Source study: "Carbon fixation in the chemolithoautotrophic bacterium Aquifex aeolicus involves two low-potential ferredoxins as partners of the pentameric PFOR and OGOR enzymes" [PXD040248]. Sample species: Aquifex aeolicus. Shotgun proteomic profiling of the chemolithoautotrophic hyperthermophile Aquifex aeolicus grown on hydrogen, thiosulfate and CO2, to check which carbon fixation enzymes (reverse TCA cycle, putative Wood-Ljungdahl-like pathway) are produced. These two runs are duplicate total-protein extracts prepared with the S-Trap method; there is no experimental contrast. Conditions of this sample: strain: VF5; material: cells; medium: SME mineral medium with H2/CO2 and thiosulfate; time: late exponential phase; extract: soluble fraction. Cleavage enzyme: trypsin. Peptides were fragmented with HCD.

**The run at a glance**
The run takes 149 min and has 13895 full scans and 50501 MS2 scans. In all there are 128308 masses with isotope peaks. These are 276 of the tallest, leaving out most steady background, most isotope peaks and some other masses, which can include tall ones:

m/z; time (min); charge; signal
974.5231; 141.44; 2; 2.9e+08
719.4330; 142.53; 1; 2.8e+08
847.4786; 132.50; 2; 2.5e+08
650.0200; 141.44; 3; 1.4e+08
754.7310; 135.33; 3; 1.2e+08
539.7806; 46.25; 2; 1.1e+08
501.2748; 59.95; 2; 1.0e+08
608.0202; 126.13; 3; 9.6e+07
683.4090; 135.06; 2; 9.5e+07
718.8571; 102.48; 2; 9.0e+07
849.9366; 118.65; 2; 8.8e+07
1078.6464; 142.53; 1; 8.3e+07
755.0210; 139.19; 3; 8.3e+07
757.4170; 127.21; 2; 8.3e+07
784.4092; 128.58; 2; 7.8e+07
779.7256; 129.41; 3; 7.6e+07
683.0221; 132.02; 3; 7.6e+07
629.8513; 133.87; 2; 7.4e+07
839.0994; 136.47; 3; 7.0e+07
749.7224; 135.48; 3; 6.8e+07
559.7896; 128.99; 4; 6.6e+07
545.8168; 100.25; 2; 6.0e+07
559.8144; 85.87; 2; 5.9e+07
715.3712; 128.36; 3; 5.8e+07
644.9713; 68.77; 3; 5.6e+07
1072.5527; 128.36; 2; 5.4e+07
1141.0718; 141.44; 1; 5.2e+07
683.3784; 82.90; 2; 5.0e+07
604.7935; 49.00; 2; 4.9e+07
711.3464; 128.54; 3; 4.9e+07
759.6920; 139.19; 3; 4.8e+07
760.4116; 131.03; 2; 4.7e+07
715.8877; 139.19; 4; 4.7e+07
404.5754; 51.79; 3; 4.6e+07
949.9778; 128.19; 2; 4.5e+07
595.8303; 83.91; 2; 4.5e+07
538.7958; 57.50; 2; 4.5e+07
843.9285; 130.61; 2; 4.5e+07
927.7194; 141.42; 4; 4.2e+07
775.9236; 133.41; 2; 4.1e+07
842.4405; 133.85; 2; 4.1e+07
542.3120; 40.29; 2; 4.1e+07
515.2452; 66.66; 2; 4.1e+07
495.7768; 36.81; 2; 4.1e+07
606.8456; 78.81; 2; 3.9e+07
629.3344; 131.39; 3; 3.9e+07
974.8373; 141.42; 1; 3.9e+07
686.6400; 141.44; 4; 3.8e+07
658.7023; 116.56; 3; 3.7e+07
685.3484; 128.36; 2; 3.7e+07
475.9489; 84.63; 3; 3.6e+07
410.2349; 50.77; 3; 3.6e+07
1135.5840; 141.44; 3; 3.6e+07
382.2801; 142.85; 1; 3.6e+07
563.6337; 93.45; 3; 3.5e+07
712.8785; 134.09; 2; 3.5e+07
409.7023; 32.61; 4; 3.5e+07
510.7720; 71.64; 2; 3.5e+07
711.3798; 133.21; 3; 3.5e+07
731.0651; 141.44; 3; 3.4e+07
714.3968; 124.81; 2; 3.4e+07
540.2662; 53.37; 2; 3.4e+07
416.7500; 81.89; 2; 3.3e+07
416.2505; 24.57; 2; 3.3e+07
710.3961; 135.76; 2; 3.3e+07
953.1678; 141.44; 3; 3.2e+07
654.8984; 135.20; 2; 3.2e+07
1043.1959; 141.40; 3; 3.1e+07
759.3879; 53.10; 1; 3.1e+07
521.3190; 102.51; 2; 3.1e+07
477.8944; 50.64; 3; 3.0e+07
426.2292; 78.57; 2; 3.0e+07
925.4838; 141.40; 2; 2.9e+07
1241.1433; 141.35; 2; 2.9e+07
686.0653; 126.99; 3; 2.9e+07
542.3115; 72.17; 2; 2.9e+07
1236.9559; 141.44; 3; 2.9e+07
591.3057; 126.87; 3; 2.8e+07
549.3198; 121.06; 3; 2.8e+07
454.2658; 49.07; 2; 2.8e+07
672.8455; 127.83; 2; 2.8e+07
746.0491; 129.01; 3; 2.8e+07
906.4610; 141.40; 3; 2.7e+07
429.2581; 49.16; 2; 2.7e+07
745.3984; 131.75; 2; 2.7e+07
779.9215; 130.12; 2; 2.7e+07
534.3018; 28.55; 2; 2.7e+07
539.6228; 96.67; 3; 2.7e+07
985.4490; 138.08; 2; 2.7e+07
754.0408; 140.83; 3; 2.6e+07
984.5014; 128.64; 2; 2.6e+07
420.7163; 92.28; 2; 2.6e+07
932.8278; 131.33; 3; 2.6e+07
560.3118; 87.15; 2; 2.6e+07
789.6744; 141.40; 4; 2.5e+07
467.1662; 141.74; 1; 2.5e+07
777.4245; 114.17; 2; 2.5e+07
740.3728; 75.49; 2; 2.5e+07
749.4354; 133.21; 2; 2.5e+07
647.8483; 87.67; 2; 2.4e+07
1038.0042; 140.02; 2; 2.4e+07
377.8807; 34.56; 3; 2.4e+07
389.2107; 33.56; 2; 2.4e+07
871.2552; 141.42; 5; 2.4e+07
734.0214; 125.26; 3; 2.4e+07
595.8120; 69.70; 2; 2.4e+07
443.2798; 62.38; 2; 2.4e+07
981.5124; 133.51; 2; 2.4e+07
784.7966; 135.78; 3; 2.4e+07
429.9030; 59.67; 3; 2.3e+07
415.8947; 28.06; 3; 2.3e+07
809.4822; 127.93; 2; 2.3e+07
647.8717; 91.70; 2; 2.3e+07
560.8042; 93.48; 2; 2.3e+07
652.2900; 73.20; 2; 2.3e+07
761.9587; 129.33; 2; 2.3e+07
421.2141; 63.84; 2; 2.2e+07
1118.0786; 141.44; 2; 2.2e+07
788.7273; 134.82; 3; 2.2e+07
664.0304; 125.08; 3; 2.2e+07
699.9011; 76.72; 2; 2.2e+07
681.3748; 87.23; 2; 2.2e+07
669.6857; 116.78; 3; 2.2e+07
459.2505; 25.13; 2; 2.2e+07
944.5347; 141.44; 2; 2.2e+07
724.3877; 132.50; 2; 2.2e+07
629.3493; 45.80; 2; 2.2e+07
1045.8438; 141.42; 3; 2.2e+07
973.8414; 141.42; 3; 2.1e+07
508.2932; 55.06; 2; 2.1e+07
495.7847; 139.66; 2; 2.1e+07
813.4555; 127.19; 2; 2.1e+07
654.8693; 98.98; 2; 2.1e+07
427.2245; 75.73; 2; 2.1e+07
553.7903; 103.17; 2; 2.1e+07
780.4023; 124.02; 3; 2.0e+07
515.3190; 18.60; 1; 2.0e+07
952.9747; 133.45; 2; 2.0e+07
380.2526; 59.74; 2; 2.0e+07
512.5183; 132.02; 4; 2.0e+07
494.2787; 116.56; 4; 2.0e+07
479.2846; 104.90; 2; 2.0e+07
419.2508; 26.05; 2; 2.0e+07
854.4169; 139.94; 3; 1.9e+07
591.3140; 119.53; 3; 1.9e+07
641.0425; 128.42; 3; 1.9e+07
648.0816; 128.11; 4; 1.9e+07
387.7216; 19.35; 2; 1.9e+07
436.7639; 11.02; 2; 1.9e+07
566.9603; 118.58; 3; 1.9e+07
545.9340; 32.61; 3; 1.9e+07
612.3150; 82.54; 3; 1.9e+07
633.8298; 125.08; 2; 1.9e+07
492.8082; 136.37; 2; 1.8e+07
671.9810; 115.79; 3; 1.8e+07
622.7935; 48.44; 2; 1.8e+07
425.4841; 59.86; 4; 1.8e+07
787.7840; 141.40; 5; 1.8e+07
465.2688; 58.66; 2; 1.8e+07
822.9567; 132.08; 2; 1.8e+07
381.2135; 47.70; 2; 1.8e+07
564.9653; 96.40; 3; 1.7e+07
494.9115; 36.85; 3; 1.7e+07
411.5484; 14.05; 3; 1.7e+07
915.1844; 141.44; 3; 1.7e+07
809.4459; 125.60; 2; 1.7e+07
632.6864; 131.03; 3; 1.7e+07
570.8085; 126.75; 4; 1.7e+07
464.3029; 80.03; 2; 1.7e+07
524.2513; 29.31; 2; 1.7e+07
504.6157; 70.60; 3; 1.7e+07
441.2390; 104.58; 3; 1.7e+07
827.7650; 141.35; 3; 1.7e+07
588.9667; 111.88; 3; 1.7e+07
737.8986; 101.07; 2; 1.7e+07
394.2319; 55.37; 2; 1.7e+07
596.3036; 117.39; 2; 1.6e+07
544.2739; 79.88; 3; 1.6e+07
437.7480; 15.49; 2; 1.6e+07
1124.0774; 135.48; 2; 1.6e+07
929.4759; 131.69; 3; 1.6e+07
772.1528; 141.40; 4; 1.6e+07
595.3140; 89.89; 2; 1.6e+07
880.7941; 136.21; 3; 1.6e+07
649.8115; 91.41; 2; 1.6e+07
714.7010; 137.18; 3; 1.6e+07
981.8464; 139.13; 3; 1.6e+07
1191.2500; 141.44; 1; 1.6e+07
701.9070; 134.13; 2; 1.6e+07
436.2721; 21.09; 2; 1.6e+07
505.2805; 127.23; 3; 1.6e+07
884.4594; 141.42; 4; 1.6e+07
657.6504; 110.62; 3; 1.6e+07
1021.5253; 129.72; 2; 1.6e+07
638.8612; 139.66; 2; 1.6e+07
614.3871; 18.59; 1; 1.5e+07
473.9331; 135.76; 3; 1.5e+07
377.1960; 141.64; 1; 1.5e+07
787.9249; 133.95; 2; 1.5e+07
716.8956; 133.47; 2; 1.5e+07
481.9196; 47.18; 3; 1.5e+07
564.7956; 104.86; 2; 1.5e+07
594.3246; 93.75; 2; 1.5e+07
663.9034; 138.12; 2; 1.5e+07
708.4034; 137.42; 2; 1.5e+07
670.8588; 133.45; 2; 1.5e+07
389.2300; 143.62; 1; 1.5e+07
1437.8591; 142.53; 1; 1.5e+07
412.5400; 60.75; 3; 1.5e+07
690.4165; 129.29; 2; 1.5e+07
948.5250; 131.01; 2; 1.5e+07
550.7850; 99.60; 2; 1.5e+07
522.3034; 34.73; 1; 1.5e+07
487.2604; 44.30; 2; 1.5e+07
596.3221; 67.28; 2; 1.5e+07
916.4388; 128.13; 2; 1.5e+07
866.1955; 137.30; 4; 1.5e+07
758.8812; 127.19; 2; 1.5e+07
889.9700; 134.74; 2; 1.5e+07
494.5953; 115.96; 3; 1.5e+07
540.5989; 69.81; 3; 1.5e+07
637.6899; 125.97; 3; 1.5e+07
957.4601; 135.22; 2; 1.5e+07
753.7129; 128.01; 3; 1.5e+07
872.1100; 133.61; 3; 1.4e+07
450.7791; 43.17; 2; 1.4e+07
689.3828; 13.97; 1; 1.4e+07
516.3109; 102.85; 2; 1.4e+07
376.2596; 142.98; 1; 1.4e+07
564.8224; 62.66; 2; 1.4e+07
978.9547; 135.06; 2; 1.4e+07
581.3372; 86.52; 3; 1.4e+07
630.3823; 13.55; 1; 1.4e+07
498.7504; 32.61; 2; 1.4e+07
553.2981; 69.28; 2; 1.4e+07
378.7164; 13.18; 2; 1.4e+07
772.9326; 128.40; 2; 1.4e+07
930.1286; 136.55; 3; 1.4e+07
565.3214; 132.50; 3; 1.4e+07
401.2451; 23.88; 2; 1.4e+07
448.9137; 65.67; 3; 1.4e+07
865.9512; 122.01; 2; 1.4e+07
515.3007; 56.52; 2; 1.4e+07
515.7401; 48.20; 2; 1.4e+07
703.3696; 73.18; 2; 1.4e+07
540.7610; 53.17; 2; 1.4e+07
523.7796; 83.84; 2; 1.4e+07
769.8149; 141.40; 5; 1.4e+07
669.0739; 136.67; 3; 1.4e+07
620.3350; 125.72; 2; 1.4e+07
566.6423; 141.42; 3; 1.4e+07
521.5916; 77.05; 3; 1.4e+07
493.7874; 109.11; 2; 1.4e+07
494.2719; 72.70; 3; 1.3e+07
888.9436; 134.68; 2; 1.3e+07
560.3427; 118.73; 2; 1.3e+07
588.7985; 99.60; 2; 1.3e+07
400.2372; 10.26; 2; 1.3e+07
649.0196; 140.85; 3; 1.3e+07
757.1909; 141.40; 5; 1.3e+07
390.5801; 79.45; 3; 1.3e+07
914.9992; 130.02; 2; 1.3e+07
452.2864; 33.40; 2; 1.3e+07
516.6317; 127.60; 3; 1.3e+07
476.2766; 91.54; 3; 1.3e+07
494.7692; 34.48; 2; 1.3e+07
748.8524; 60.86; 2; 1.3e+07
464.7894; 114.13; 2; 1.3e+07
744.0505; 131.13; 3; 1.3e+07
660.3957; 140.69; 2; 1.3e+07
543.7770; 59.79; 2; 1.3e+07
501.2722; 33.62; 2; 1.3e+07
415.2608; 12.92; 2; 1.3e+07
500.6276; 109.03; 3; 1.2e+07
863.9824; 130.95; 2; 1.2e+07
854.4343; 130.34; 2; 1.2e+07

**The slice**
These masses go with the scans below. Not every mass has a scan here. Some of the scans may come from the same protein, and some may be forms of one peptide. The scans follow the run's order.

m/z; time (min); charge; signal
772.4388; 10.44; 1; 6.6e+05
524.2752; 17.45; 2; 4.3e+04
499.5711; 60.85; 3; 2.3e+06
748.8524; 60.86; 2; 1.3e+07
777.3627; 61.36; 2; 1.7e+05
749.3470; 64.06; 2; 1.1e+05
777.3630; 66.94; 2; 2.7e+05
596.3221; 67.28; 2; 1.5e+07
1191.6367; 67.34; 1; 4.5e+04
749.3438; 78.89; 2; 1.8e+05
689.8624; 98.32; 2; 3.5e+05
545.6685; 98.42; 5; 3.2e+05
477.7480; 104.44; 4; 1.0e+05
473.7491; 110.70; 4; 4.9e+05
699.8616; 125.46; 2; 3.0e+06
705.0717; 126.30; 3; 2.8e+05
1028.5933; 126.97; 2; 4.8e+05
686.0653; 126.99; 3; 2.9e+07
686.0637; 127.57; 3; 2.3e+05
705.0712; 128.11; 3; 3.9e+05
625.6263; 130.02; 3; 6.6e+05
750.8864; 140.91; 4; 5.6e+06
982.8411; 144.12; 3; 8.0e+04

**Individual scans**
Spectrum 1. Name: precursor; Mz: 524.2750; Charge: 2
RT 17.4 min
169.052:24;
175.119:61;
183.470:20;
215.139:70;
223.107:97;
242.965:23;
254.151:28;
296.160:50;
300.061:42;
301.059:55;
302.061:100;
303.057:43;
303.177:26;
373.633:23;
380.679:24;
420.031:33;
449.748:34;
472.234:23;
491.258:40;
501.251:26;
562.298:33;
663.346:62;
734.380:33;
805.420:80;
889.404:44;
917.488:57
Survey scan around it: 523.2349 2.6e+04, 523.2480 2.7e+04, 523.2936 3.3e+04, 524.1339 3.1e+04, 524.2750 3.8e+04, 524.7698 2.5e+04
Fragment matches: 175.119: y1, 215.139: a2, 296.160: b3-H2O, 303.177: y2, 491.258: y4, 562.298: y5, 663.346: y6, 734.380: y7, 805.420: y8
Sequence: EIAATASTQR (99%)
From: Fructose-1,6-bisphosphate aldolase/phosphatase (fbp, O67659)

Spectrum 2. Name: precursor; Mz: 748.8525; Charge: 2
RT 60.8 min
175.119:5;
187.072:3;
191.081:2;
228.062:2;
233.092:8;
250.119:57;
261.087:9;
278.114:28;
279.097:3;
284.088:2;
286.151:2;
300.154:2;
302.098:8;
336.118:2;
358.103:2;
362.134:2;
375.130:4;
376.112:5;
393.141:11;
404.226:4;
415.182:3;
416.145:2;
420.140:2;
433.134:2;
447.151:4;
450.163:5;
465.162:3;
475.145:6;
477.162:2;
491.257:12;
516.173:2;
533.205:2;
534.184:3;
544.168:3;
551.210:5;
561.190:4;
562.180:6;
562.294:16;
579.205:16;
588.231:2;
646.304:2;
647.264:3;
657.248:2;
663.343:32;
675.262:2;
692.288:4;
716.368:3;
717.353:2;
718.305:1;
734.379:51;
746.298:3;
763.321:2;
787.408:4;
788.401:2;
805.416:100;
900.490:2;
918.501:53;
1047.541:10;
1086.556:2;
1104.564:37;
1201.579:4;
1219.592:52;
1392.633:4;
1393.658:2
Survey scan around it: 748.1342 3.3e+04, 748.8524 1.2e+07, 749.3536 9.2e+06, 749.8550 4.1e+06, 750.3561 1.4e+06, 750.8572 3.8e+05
Compared with scan 1, the neutral mass is about 449.15 Da heavier. Shared peaks include scan 1's y1, y4, y5, y6, y7 and y8.
Fragment matches: 175.119: y1, 187.072: int. GE, 250.119: a2, 261.087: b2-NH3, 278.114: b2, 279.097: int. YD, 284.088: int. DGE-H2O, 286.151: y2-NH3, 300.154: int. GEI, 302.098: int. DGE, 336.118: int. YDG, 375.130: b3-H2O, 376.112: b3-NH3, 393.141: b3, 404.226: y3, 415.182: int. DGEI, 433.134: b4-NH3, 450.163: b4, 465.162: int. YDGE, 491.257: y4, 551.210: a5, 561.190: b5-H2O, 562.180: b5-NH3, 562.294: y5, 579.205: b5, 663.343: y6, 675.262: b6-NH3, 692.288: b6, 716.368: y7-H2O, 717.353: y7-NH3, 734.379: y7, 746.298: b7-NH3, 763.321: b7, 787.408: y8-H2O, 805.416: y8, 900.490: y9-H2O, 918.501: y9, 1047.541: y10, 1086.556: y11-H2O, 1104.564: y11, 1201.579: y12-H2O, 1219.592: y12
Sequence: NYDGEIAATASTQR (99%)
From: Fructose-1,6-bisphosphate aldolase/phosphatase (fbp, O67659)

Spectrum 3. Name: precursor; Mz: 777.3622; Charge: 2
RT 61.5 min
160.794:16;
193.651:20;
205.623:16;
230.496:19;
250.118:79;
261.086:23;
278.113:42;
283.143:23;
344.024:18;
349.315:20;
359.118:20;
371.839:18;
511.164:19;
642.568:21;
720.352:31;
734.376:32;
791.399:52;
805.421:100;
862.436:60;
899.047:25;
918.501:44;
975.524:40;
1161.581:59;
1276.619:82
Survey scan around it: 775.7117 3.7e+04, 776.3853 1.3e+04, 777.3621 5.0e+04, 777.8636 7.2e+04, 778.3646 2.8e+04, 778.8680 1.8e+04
Fragment matches: -
Sequence: unknown

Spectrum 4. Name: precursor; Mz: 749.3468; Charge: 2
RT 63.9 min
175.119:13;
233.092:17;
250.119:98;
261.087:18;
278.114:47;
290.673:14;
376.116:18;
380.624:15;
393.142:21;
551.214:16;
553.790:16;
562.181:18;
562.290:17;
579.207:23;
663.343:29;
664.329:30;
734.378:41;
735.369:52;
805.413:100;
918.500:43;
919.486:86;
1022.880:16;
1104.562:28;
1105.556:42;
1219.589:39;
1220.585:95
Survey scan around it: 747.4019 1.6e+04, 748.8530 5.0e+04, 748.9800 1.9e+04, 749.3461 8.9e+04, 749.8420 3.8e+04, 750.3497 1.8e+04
Fragment matches: 175.119: y1, 250.119: a2, 261.087: b2-NH3, 278.114: b2, 376.116: b3-NH3, 393.142: b3, 562.181: b5-NH3, 562.290: y5, 579.207: b5, 663.343: y6, 734.378: y7, 805.413: y8, 918.500: y9, 1104.562: y11, 1105.556: y11 iso1, 1219.589: y12, 1220.585: y12 iso1
Sequence: NYDGEIAATASTQR selected as M+1 (45%); or NYDGEIAATASTQ[Deamidated]R (5%)
A deamidated peptide is hard to tell from a heavier isotope of the unmodified one.
From: Fructose-1,6-bisphosphate aldolase/phosphatase (fbp, O67659), if the peptide is right

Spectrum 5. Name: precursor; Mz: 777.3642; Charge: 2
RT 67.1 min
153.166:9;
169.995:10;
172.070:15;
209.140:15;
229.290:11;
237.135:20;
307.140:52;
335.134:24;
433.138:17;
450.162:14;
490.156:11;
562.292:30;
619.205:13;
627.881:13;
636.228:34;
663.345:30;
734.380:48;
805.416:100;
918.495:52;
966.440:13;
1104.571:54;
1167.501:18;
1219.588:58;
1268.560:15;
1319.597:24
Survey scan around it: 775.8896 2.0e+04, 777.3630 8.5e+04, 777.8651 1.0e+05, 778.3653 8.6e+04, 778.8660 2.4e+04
Compared with scan 2, this peptide measures about 57.02 Da heavier. The peaks in common include that scan's y5, y6, y7, y8, y9, y11 and y12. Moved by the same mass: scan 2's b2 to 335.134, b3 to 450.162, b5 to 636.228.
Fragment matches: 172.070: b1, 307.140: a2, 335.134: b2, 433.138: b3-NH3, 450.162: b3, 490.156: b4-NH3, 562.292: y5, 619.205: b5-NH3, 636.228: b5, 663.345: y6, 734.380: y7, 805.416: y8, 918.495: y9, 1104.571: y11, 1219.588: y12
Sequence: [Carbamidomethyl]-NYDGEIAATASTQR (80%)
From: Fructose-1,6-bisphosphate aldolase/phosphatase (fbp, O67659), if the peptide is right

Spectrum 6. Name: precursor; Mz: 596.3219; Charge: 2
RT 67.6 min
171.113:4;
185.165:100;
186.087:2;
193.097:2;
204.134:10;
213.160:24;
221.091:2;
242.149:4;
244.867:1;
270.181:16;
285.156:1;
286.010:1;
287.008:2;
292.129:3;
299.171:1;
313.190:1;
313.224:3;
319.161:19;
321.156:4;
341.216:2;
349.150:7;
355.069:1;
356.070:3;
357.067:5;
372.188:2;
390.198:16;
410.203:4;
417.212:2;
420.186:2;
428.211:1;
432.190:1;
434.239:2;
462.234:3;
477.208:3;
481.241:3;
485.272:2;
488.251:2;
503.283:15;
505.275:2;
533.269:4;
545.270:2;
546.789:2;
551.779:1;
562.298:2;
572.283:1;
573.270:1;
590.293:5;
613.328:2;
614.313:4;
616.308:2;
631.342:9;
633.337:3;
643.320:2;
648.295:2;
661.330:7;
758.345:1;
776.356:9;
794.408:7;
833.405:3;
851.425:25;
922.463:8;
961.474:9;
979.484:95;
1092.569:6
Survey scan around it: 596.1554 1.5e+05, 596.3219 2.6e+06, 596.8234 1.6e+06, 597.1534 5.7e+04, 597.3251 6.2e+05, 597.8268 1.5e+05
Fragment matches: 171.113: int. IG, 185.165: a2, 186.087: int. GAG, 193.097: int. GY-CO, 204.134: y2, 213.160: b2, 221.091: int. GY, 242.149: int. QL, 270.181: b3, 292.129: int. YQ, 299.171: int. IGAG, 313.190: int. QLA, 313.224: a4, 319.161: y3, 341.216: b4, 349.150: int. GYQ, 372.188: y4-H2O, 390.198: y4, 420.186: int. AGYQ, 428.211: int. QLAN[Deamidated], 462.234: int. GYQL, 503.283: y5, 546.789: y11²⁺, 614.313: y6-NH3, 631.342: y6, 794.408: y7, 851.425: y8, 922.463: y9, 979.484: y10, 1092.569: y11
Sequence: VIGAGYQLAN[Deamidated]GK (99%)
From: Fructose-1,6-bisphosphate aldolase/phosphatase (fbp, O67659)

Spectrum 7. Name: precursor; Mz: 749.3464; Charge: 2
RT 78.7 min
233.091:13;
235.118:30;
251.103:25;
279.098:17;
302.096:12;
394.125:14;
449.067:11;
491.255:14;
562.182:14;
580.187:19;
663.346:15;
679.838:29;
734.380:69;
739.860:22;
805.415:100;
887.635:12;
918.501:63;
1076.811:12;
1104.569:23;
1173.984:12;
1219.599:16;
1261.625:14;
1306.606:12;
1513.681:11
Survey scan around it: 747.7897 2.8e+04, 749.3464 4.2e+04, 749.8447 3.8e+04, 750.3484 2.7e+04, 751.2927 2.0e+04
Relative to scan 2, this peptide measures about 0.99 Da heavier. Recurring here: scan 2's y4, y6, y7, y8, y9, y11 and y12. Shifted by that mass: scan 2's b2 to 279.098, b3 to 394.125, b5 to 580.187.
Fragment matches: 251.103: a2, 279.098: b2, 302.096: int. DGE, 394.125: b3, 491.255: y4, 562.182: b5-H2O, 580.187: b5, 663.346: y6, 734.380: y7, 805.415: y8, 918.501: y9, 1104.569: y11, 1219.599: y12
Sequence: N[Deamidated]YDGEIAATASTQR (95%)
From: Fructose-1,6-bisphosphate aldolase/phosphatase (fbp, O67659)

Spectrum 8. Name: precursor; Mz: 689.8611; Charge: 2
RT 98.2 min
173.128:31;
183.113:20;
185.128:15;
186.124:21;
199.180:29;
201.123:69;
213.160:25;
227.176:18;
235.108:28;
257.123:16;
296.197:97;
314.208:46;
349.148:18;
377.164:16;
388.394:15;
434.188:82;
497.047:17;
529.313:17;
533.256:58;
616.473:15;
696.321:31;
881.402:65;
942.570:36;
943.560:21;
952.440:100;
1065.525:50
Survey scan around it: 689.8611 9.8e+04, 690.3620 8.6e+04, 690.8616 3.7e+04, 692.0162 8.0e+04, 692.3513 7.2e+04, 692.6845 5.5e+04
Fragment matches: 173.128: a2, 183.113: b2-H2O, 185.128: int. IA, 186.124: int. GK, 199.180: int. LI-CO, 201.123: b2, 227.176: int. LI, 257.123: int. AGQ, 296.197: b3-H2O, 314.208: b3, 349.148: int. GQY, 377.164: y3, 434.188: y4, 533.256: y5, 696.321: y6, 881.402: y8, 952.440: y9, 1065.525: y10
Sequence: LSLIAGQYVGKDD (99%)
From: Fructose-1,6-bisphosphate aldolase/phosphatase (fbp, O67659)

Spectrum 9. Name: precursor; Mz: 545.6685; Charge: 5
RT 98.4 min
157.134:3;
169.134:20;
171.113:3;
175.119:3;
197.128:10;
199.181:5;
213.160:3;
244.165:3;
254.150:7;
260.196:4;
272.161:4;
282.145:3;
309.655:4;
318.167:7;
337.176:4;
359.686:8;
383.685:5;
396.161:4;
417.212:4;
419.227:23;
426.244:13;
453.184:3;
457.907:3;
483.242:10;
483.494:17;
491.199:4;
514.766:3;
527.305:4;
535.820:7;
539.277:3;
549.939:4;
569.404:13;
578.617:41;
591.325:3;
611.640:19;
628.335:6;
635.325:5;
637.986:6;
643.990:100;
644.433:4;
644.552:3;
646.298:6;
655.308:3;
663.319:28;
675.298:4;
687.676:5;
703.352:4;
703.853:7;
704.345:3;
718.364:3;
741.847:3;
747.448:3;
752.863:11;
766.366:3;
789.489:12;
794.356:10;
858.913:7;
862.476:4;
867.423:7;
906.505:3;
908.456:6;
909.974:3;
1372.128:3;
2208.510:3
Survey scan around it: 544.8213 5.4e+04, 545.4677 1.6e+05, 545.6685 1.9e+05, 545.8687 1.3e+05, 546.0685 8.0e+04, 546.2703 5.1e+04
Fragment matches: 169.134: int. PV-CO, 175.119: y1, 197.128: int. PV, 396.161: b4, 419.227: y11³⁺, 426.244: y4, 453.184: b5, 514.766: y9²⁺, 578.617: y15³⁺, 611.640: y16³⁺, 628.335: y11²⁺, 635.325: a7, 643.990: y17³⁺, 646.298: b7-NH3, 663.319: b7, 675.298: int. PVSFED, 687.676: y18³⁺, 766.366: a8, 794.356: b8, 858.913: y15-NH3²⁺, 867.423: y15²⁺
Sequence: GSHNGPLMPVSFEDARPSRFDGPPR selected as M+1 (90%)
From: Fructose-1,6-bisphosphate aldolase/phosphatase (fbp, O67659)

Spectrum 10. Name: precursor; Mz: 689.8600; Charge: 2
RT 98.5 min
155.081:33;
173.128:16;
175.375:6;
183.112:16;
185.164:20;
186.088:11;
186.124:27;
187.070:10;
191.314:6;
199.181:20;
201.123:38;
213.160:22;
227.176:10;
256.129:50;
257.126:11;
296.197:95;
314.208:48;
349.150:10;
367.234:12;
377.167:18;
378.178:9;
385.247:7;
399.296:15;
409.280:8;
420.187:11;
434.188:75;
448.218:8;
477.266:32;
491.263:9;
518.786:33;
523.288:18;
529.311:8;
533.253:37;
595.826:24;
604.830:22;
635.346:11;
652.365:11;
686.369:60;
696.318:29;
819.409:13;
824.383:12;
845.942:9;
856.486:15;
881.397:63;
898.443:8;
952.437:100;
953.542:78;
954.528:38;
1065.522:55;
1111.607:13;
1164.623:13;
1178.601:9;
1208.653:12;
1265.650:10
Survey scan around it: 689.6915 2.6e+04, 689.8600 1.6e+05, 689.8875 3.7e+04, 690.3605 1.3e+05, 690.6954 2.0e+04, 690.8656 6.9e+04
Same precursor as scan 8 and at about the same time. Shared peaks include that scan's b3, y3, y4, y5, y6, y8, y9 and y10.
Fragment matches: 173.128: a2, 183.112: b2-H2O, 186.088: int. GQ, 186.124: int. GK, 199.181: int. LI-CO, 201.123: b2, 227.176: int. LI, 257.126: int. AGQ, 296.197: b3-H2O, 314.208: b3, 349.150: int. GQY, 377.167: y3, 385.247: int. SLIA, 409.280: b4-H2O, 420.187: int. AGQY, 434.188: y4, 448.218: int. GQYV, 533.253: y5, 696.318: y6, 824.383: y7, 881.397: y8, 952.437: y9, 1065.522: y10, 1178.601: y11, 1265.650: y12
Sequence: LSLIAGQYVGKDD (90%)
From: Fructose-1,6-bisphosphate aldolase/phosphatase (fbp, O67659)

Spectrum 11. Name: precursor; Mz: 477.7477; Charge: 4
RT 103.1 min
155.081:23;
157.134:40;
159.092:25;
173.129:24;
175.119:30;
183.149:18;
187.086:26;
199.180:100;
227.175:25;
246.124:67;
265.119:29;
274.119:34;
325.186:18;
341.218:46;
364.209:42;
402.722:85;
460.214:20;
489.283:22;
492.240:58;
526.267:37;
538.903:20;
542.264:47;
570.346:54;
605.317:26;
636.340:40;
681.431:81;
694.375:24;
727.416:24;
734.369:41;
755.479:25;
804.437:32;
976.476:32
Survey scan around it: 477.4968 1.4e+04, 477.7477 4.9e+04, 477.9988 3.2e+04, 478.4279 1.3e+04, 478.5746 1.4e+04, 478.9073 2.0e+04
Fragment matches: 175.119: y1, 199.180: a2, 227.175: b2, 402.722: y7²⁺, 489.283: y4, 542.264: y14³⁺, 804.437: y7
Sequence: LIGPADM[Oxidation]FKDPAFDKAR (90%)
From: Fructose-1,6-bisphosphate aldolase/phosphatase (fbp, O67659)

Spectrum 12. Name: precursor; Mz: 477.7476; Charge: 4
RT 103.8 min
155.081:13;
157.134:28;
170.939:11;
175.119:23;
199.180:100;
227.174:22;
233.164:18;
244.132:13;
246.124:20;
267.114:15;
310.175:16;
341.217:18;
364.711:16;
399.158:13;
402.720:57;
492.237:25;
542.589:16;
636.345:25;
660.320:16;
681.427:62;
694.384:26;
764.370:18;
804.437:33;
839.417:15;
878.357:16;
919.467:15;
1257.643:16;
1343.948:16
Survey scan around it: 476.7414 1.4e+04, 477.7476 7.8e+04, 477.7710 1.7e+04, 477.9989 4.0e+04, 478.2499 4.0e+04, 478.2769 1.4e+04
Same precursor as scan 11. The peaks in common include that scan's b2, y1, y7 and y7²⁺.
Fragment matches: 155.081: int. GP, 175.119: y1, 199.180: a2, 227.174: b2, 402.720: y7²⁺, 636.345: y5, 764.370: y13²⁺, 804.437: y7, 919.467: y8
Sequence: LIGPADM[Oxidation]FKDPAFDKAR (90%)
From: Fructose-1,6-bisphosphate aldolase/phosphatase (fbp, O67659)

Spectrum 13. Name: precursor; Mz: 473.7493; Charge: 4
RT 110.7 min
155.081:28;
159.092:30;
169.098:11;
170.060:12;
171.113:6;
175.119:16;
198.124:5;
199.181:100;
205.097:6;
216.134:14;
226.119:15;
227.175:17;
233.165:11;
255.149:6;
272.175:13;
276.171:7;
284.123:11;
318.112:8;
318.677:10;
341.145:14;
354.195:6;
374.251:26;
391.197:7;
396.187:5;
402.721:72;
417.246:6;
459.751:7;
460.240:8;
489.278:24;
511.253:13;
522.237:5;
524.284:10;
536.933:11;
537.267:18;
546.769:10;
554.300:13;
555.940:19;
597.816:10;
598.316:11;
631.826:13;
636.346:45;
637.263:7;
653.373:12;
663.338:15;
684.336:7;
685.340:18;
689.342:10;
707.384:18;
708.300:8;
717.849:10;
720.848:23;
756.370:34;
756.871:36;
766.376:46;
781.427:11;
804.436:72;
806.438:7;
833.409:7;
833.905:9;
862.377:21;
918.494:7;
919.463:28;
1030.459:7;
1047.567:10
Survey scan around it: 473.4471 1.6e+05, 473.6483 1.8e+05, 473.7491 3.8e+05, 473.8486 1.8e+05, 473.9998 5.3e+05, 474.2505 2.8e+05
Against scan 12, this peptide measures about 15.99 Da lighter. The peaks in common include scan 12's b2, y1, y5, y7, y7²⁺ and y8. Moved by the same mass, divided by the ion's charge: scan 12's y13²⁺ to 756.370.
Fragment matches: 155.081: int. GP, 169.098: int. PA, 171.113: int. IG, 175.119: y1, 199.181: a2, 226.119: int. GPA, 227.175: b2, 276.171: int. FK, 284.123: int. PAD, 318.112: int. ADM, 318.677: y5²⁺, 341.145: int. GPAD, 354.195: y6²⁺, 374.251: y3, 391.197: int. FKD, 402.721: y7²⁺, 460.240: y8²⁺, 489.278: y4, 522.237: int. DMFK, 524.284: y9²⁺, 536.933: y14³⁺, 537.267: y14³⁺ iso1, 555.940: y15³⁺, 597.816: y10²⁺, 598.316: y10²⁺ iso1, 636.346: y5, 663.338: y11²⁺, 707.384: y6, 720.848: y12²⁺, 756.370: y13²⁺, 756.871: y13²⁺ iso1, 804.436: y7, 833.409: y15²⁺, 833.905: y15²⁺ iso1, 919.463: y8, 1047.567: y9
Sequence: LIGPADMFKDPAFDKAR (99%)
From: Fructose-1,6-bisphosphate aldolase/phosphatase (fbp, O67659)

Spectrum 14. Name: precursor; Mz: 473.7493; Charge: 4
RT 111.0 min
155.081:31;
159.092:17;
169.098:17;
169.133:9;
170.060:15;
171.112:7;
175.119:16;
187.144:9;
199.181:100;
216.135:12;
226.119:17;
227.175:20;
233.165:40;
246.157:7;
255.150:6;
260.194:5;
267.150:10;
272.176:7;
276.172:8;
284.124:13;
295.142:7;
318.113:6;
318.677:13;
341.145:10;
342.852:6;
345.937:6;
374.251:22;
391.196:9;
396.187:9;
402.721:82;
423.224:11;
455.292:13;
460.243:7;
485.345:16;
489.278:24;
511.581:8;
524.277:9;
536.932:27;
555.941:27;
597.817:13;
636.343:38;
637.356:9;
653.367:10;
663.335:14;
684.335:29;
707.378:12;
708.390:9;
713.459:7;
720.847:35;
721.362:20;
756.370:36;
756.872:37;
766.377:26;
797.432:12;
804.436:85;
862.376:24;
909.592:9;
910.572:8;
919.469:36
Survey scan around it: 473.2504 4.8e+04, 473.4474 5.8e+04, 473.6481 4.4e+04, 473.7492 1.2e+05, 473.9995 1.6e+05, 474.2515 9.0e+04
The same precursor as scan 13 and at about the same time. The peaks in common include that scan's y7²⁺, y8, y10²⁺, y11²⁺, y12²⁺, y13²⁺, y14³⁺ and y15³⁺.
Fragment matches: 155.081: int. GP, 169.098: int. PA, 171.112: int. IG, 175.119: y1, 199.181: a2, 226.119: int. GPA, 227.175: b2, 246.157: y2, 276.172: int. FK, 284.124: int. PAD, 318.113: int. ADM, 318.677: y5²⁺, 341.145: int. GPAD, 374.251: y3, 391.196: int. FKD, 402.721: y7²⁺, 489.278: y4, 536.932: y14³⁺, 555.941: y15³⁺, 597.817: y10²⁺, 636.343: y5, 663.335: y11²⁺, 707.378: y6, 720.847: y12²⁺, 756.370: y13²⁺, 756.872: y13²⁺ iso1, 804.436: y7, 919.469: y8
Sequence: LIGPADMFKDPAFDKAR (99%)
From: Fructose-1,6-bisphosphate aldolase/phosphatase (fbp, O67659)

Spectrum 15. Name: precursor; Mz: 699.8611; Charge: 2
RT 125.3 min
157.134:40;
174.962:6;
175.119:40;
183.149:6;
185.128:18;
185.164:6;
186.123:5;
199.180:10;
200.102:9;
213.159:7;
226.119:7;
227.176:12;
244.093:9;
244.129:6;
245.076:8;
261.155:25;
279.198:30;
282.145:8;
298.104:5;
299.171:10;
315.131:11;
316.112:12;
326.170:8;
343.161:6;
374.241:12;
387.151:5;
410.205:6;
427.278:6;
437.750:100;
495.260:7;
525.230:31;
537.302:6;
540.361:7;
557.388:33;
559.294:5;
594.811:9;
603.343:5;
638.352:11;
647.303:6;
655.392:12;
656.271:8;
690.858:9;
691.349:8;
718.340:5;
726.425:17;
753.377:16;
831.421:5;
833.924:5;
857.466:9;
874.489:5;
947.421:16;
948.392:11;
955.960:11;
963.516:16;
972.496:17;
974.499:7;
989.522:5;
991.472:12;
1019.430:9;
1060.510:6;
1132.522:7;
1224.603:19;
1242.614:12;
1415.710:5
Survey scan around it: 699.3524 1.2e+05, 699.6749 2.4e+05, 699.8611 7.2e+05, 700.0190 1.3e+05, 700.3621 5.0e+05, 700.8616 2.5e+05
Fragment matches: 175.119: y1, 199.180: int. IL-CO, 200.102: int. AQ, 227.176: int. IL, 244.093: int. QD, 282.145: b3, 299.171: int. VAQ, 315.131: int. AQD, 410.205: b4, 427.278: y3-NH3, 437.750: y7²⁺, 495.260: y8²⁺, 525.230: b5, 540.361: y4-NH3, 557.388: y4, 559.294: y9²⁺, 594.811: y10²⁺, 655.392: y5-NH3, 656.271: b6, 690.858: precursor-H2O²⁺, 691.349: precursor-NH3²⁺, 726.425: y6-NH3, 857.466: y7-NH3, 874.489: y7, 972.496: y8-NH3, 989.522: y8, 1224.603: b11
Sequence: [Gln->pyro-Glu]-QVAQDMADILRR (99%)
From: Fructose-1,6-bisphosphate aldolase/phosphatase (fbp, O67659)

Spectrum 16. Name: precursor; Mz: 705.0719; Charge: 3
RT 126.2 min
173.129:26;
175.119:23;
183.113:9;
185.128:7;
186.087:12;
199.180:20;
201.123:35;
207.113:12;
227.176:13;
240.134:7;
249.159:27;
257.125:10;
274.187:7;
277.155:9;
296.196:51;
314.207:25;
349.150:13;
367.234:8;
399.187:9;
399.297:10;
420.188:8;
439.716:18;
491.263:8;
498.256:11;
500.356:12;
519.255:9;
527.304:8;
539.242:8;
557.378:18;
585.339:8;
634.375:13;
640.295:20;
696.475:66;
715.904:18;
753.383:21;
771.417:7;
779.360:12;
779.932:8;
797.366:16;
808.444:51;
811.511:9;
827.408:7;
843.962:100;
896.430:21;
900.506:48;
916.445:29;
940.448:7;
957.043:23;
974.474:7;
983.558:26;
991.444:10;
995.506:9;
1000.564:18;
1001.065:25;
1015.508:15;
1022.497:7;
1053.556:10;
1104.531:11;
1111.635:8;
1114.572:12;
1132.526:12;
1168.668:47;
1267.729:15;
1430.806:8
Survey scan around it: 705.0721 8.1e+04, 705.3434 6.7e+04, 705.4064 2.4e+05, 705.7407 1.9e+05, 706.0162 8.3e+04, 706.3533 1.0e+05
Relative to scan 8, the neutral mass is about 734.49 Da heavier. The peaks in common include that scan's b2 and b3. Moved by the same mass: scan 8's y3 to 1111.635 (y9 here), y4 to 1168.668 (y10 here), y5 to 1267.729 (y11 here), y6 to 1430.806 (y12 here).
Fragment matches: 173.129: a2, 175.119: y1, 183.113: b2-H2O, 185.128: int. IA, 186.087: int. GQ, 199.180: int. LI-CO, 201.123: b2, 227.176: int. LI, 257.125: int. AGQ, 274.187: y2, 296.196: b3-H2O, 314.207: b3, 349.150: int. GQY, 420.188: int. AGQY, 500.356: y4, 634.375: y11²⁺, 696.475: y6, 715.904: y12²⁺, 771.417: y13-NH3²⁺, 779.932: y13²⁺, 808.444: y14²⁺, 811.511: y7, 843.962: y15²⁺, 900.506: y16²⁺, 957.043: y17²⁺, 983.558: y8, 1000.564: y18²⁺, 1001.065: y18²⁺ iso1, 1111.635: y9, 1168.668: y10, 1267.729: y11, 1430.806: y12
Sequence: LSLIAGQYVGKD[Carbamidomethyl]DPVLIVR (80%); or LSLIAGQYVGKDD[Carbamidomethyl]PVLIVR (5%)
The site of the modification is ambiguous.
From: Fructose-1,6-bisphosphate aldolase/phosphatase (fbp, O67659)

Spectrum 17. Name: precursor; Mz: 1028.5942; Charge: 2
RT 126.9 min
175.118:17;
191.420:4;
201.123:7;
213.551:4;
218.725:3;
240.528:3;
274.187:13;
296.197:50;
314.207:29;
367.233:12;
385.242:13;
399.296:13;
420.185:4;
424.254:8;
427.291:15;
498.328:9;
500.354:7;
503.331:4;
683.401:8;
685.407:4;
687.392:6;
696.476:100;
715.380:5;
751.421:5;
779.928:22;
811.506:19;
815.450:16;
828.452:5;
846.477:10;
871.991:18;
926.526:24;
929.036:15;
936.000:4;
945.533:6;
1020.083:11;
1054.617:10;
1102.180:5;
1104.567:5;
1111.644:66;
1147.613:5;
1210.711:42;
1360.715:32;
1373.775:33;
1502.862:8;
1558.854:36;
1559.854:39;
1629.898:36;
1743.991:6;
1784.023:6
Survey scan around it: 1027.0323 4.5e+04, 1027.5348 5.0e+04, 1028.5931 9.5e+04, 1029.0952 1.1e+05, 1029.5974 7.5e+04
Relative to scan 8, this peptide measures about 677.47 Da heavier. The peaks in common include scan 8's b2 and b3. Moved by the same mass: scan 8's y3 to 1054.617 (y9 here), y4 to 1111.644 (y10 here), y5 to 1210.711 (y11 here), y6 to 1373.775 (y12 here), y8 to 1558.854 (y14 here).
Fragment matches: 175.118: y1, 201.123: b2, 274.187: y2, 296.197: b3-H2O, 314.207: b3, 385.242: int. SLIA, 399.296: a4, 420.185: int. AGQY, 427.291: b4, 498.328: b5, 500.354: y4, 683.401: b7, 687.392: y12²⁺, 696.476: y6, 751.421: y13²⁺, 779.928: y14²⁺, 811.506: y7, 815.450: y15²⁺, 828.452: b8-H2O, 846.477: b8, 871.991: y16²⁺, 926.526: y8, 945.533: b9, 1020.083: precursor-NH3²⁺, 1054.617: y9, 1111.644: y10, 1210.711: y11, 1360.715: b13, 1373.775: y12, 1558.854: y14, 1559.854: y14 iso1, 1629.898: y15
Sequence: LSLIAGQYVGKDDPVLIVR (99%)
From: Fructose-1,6-bisphosphate aldolase/phosphatase (fbp, O67659)

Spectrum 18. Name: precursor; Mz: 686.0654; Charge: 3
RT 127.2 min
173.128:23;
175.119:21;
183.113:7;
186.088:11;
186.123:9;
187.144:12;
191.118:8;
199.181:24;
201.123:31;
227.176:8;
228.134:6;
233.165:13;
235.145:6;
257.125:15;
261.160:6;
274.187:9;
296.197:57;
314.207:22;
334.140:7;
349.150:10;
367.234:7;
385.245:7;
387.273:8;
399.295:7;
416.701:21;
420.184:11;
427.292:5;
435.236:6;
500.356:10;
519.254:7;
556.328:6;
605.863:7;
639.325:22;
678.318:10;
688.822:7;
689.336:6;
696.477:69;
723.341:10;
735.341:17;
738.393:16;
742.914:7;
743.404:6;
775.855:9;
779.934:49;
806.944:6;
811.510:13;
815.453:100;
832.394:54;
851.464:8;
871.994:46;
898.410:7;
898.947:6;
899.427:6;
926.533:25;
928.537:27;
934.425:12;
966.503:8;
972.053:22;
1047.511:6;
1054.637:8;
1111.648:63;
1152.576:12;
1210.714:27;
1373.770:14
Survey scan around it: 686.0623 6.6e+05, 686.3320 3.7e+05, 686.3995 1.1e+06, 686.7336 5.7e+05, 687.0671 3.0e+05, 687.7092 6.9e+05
The same neutral mass as scan 17, in a different charge state and at about the same time. Shared peaks include that scan's y7, y8, y10, y11, y12, y14²⁺, y15²⁺ and y16²⁺.
Fragment matches: 173.128: a2, 175.119: y1, 183.113: b2-H2O, 186.088: int. GQ, 186.123: int. GK, 199.181: int. LI-CO, 201.123: b2, 227.176: int. LI, 257.125: int. AGQ, 274.187: y2, 296.197: b3-H2O, 314.207: b3, 349.150: int. GQY, 385.245: int. SLIA, 387.273: y3, 399.295: a4, 427.292: b4, 500.356: y4, 556.328: y10²⁺, 605.863: y11²⁺, 696.477: y6, 742.914: y13-NH3²⁺, 779.934: y14²⁺, 806.944: y15-NH3²⁺, 811.510: y7, 815.453: y15²⁺, 871.994: y16²⁺, 926.533: y8, 928.537: y17²⁺, 972.053: y18²⁺, 1111.648: y10, 1210.714: y11, 1373.770: y12
Sequence: LSLIAGQYVGKDDPVLIVR (99%)
From: Fructose-1,6-bisphosphate aldolase/phosphatase (fbp, O67659)
Probable second peptide in the scan: FADADLVGFPYR, charge 2, m/z 685.84; its peaks: 334.140: b3, 435.236: y3, 639.325: y5, 738.393: y6, 966.503: y8, 1152.576: y10

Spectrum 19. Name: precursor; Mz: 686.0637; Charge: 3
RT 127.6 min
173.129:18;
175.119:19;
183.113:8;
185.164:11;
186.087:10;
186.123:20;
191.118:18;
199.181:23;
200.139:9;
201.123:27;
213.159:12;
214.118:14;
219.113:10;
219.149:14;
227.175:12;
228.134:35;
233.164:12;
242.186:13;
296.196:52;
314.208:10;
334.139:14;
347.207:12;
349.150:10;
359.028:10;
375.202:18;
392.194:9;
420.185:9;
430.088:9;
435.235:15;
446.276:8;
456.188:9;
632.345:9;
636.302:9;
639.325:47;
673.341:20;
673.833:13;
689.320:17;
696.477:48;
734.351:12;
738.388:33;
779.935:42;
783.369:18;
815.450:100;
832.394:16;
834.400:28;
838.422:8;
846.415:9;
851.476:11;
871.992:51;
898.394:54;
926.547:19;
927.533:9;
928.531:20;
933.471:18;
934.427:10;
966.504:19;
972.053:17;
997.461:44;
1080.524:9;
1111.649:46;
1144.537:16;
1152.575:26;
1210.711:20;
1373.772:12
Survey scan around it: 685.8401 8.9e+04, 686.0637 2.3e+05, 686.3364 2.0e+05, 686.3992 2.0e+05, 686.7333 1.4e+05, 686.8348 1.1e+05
The same neutral mass as scan 17, at another charge. Recurring here: scan 17's y1, y6, y10, y11, y12, y14²⁺, y15²⁺ and y16²⁺.
Fragment matches: 173.129: a2, 175.119: y1, 183.113: b2-H2O, 201.123: b2, 296.196: b3-H2O, 314.208: b3, 349.150: int. GQY, 420.185: int. AGQY, 696.477: y6, 779.935: y14²⁺, 815.450: y15²⁺, 871.992: y16²⁺, 927.533: b9-H2O, 928.531: y17²⁺, 972.053: y18²⁺, 1111.649: y10, 1210.711: y11, 1373.772: y12
Sequence: LSLIAGQYVGKDDPVLIVR (99%)
From: Fructose-1,6-bisphosphate aldolase/phosphatase (fbp, O67659)

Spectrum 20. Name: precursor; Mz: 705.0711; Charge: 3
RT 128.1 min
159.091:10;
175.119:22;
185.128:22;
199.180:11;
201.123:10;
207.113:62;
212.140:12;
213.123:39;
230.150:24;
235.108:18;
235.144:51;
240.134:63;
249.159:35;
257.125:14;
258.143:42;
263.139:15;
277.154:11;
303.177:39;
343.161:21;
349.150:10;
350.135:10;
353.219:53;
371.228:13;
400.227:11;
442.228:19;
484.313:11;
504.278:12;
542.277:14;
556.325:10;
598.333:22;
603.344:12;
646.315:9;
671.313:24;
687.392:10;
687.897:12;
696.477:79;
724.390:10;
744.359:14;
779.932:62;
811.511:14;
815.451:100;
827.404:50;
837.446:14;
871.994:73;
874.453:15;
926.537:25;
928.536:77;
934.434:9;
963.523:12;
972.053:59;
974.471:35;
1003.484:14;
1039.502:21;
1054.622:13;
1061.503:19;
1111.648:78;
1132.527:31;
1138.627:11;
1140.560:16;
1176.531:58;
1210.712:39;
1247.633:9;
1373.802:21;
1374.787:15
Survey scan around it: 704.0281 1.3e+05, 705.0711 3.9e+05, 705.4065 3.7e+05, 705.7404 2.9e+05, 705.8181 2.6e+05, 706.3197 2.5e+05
Relative to scan 18, this peptide measures about 57.02 Da heavier. Shared peaks include scan 18's y10, y10²⁺, y11, y14²⁺, y15²⁺, y16²⁺, y17²⁺ and y18²⁺. Shifted by that mass: scan 18's b2 to 258.143, b3 to 371.228, b4 to 484.313.
Fragment matches: 175.119: y1, 185.128: int. IA, 201.123: int. SL, 230.150: a2, 235.144: int. YV-CO, 240.134: b2-H2O, 257.125: int. AGQ, 258.143: b2, 263.139: int. YV, 349.150: int. GQY, 353.219: b3-H2O, 371.228: b3, 484.313: b4, 556.325: y10²⁺, 687.392: y12²⁺, 687.897: y12²⁺ iso1, 696.477: y6, 779.932: y14²⁺, 811.511: y7, 815.451: y15²⁺, 871.994: y16²⁺, 926.537: y8, 928.536: y17²⁺, 972.053: y18²⁺, 1054.622: y9, 1111.648: y10, 1210.712: y11
Sequence: [Carbamidomethyl]-LSLIAGQYVGKDDPVLIVR (85%)
From: Fructose-1,6-bisphosphate aldolase/phosphatase (fbp, O67659)

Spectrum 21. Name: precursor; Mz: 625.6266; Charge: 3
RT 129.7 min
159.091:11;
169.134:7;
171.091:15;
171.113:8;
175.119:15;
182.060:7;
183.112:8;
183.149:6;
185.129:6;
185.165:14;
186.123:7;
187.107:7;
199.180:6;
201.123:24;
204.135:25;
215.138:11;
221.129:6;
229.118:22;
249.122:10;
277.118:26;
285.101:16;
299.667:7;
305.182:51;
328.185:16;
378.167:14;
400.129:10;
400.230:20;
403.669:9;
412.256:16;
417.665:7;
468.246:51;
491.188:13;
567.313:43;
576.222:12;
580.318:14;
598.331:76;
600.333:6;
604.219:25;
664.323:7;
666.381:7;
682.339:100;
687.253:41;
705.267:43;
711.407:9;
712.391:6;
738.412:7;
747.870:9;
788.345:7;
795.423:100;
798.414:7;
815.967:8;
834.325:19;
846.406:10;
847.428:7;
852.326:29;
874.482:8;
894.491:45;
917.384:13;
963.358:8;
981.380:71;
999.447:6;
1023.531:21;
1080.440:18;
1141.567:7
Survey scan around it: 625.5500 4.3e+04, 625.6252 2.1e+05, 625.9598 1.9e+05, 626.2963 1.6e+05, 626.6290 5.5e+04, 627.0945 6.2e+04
Fragment matches: 186.123: y2-H2O, 187.107: y2-NH3, 201.123: int. EV-CO, 204.135: y2, 221.129: int. FT-CO, 229.118: int. EV, 249.122: int. FT, 277.118: int. FE, 285.101: b2, 305.182: y3, 328.185: int. VLD, 378.167: int. TFE, 400.129: b3, 417.665: b7-H2O²⁺, 468.246: y4, 491.188: b8²⁺, 567.313: y5, 576.222: a5, 604.219: b5, 664.323: y6-H2O, 682.339: y6, 687.253: b6-H2O, 705.267: b6, 795.423: y7, 834.325: b7-H2O, 852.326: b7, 894.491: y8, 917.384: b8-CH4SO, 963.358: b8-H2O, 981.380: b8, 1023.531: y9, 1080.440: b9
Sequence: M[Oxidation]HDGFTFEVLDVYTGK (99%)
From: Fructose-1,6-bisphosphate aldolase/phosphatase (fbp, O67659)

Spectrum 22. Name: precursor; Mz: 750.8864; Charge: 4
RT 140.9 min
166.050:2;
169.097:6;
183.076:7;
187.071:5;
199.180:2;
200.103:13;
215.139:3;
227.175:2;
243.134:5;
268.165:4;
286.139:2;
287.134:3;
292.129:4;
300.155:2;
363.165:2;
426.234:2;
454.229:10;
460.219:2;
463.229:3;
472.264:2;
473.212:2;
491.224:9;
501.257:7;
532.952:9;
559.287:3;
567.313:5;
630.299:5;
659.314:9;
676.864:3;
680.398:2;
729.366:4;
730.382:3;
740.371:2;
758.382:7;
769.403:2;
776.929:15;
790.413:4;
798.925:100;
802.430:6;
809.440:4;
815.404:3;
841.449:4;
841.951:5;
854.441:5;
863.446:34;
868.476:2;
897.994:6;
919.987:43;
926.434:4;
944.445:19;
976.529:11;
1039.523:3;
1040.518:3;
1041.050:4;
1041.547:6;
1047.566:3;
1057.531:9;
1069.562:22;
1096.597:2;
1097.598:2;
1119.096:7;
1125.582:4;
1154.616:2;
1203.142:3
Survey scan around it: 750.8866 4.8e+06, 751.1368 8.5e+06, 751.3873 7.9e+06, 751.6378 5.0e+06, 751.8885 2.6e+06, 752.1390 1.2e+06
Fragment matches: 183.076: b2-NH3, 200.103: b2, 287.134: b3, 463.229: a5, 473.212: b5-H2O, 491.224: b5, 659.314: b7, 740.371: b8-H2O, 758.382: b8, 815.404: b9, 926.434: b10-H2O, 944.445: b10, 1039.523: b11-H2O, 1040.518: b11-H2O iso1, 1057.531: b11
Sequence: AQSGFPAVGEILEPFARPWIVEGWM[Carbamidomethyl]R (20%); or AQSGFPAVGEILEPFARPWIVE[Carbamidomethyl]GWMR (10%)
The site of the modification is ambiguous.
From: Fructose-1,6-bisphosphate aldolase/phosphatase (fbp, O67659), if the peptide is right

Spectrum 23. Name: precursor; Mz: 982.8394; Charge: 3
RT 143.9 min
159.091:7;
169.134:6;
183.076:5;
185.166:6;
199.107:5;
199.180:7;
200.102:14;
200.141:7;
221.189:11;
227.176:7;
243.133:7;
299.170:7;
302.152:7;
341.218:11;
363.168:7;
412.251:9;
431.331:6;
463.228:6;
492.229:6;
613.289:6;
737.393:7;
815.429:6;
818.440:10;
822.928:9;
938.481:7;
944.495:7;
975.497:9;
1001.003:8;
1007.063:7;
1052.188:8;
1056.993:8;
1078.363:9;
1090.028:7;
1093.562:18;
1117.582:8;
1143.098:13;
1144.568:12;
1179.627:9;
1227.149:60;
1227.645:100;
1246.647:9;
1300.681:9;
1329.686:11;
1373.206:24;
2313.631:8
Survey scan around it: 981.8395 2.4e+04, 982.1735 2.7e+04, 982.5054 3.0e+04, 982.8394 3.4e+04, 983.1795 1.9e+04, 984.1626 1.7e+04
Fragment matches: 159.091: W immonium, 183.076: b2-NH3, 200.102: b2, 302.152: int. GFP, 822.928: y13²⁺, 1093.562: y18²⁺, 1143.098: y19²⁺, 1227.149: y21²⁺, 1227.645: y21²⁺ iso1, 1300.681: y22²⁺, 1329.686: y10
Sequence: AQSGFPAVGEILEPFARPWIVEGWMR selected as M+3 (90%)
From: Fructose-1,6-bisphosphate aldolase/phosphatase (fbp, O67659)

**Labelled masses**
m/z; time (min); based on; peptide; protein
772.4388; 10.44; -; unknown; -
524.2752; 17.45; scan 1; EIAATASTQR; fbp
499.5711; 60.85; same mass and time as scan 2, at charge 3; NYDGEIAATASTQR; fbp
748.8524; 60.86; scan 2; NYDGEIAATASTQR; fbp
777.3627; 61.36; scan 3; unknown; -
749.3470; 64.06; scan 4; NYDGEIAATASTQR selected as M+1 (only a guess); fbp, if the peptide is right
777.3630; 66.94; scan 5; [Carbamidomethyl]-NYDGEIAATASTQR (uncertain); fbp, if the peptide is right
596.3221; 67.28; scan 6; VIGAGYQLAN[Deamidated]GK; fbp
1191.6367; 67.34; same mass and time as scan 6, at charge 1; VIGAGYQLAN[Deamidated]GK; fbp
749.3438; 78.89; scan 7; N[Deamidated]YDGEIAATASTQR; fbp
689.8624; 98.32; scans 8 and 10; LSLIAGQYVGKDD; fbp
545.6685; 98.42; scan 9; GSHNGPLMPVSFEDARPSRFDGPPR selected as M+1; fbp
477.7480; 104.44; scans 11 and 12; LIGPADM[Oxidation]FKDPAFDKAR; fbp
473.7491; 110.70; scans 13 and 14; LIGPADMFKDPAFDKAR; fbp
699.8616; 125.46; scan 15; [Gln->pyro-Glu]-QVAQDMADILRR; fbp
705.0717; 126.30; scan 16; LSLIAGQYVGKD[Carbamidomethyl]DPVLIVR (site uncertain); fbp
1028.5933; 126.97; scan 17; LSLIAGQYVGKDDPVLIVR; fbp
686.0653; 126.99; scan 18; LSLIAGQYVGKDDPVLIVR; fbp
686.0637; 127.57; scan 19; LSLIAGQYVGKDDPVLIVR; fbp
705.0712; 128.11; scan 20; [Carbamidomethyl]-LSLIAGQYVGKDDPVLIVR; fbp
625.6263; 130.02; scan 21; M[Oxidation]HDGFTFEVLDVYTGK; fbp
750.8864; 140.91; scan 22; AQSGFPAVGEILEPFARPWIVEGWM[Carbamidomethyl]R (only a guess); fbp, if the peptide is right
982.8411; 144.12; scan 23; AQSGFPAVGEILEPFARPWIVEGWMR selected as M+3; fbp

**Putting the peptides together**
- Scans 1, 2, 6, 7, 8, 9, 10, 11, 12, 13, 14, 15, 16, 17, 18, 19, 20, 21 and 23: 10 peptides of Fructose-1,6-bisphosphate aldolase/phosphatase (fbp, O67659). These scans cover residues 161-176 and 207-331 of its 381 residues. Scans 4, 5 and 22 may belong here too.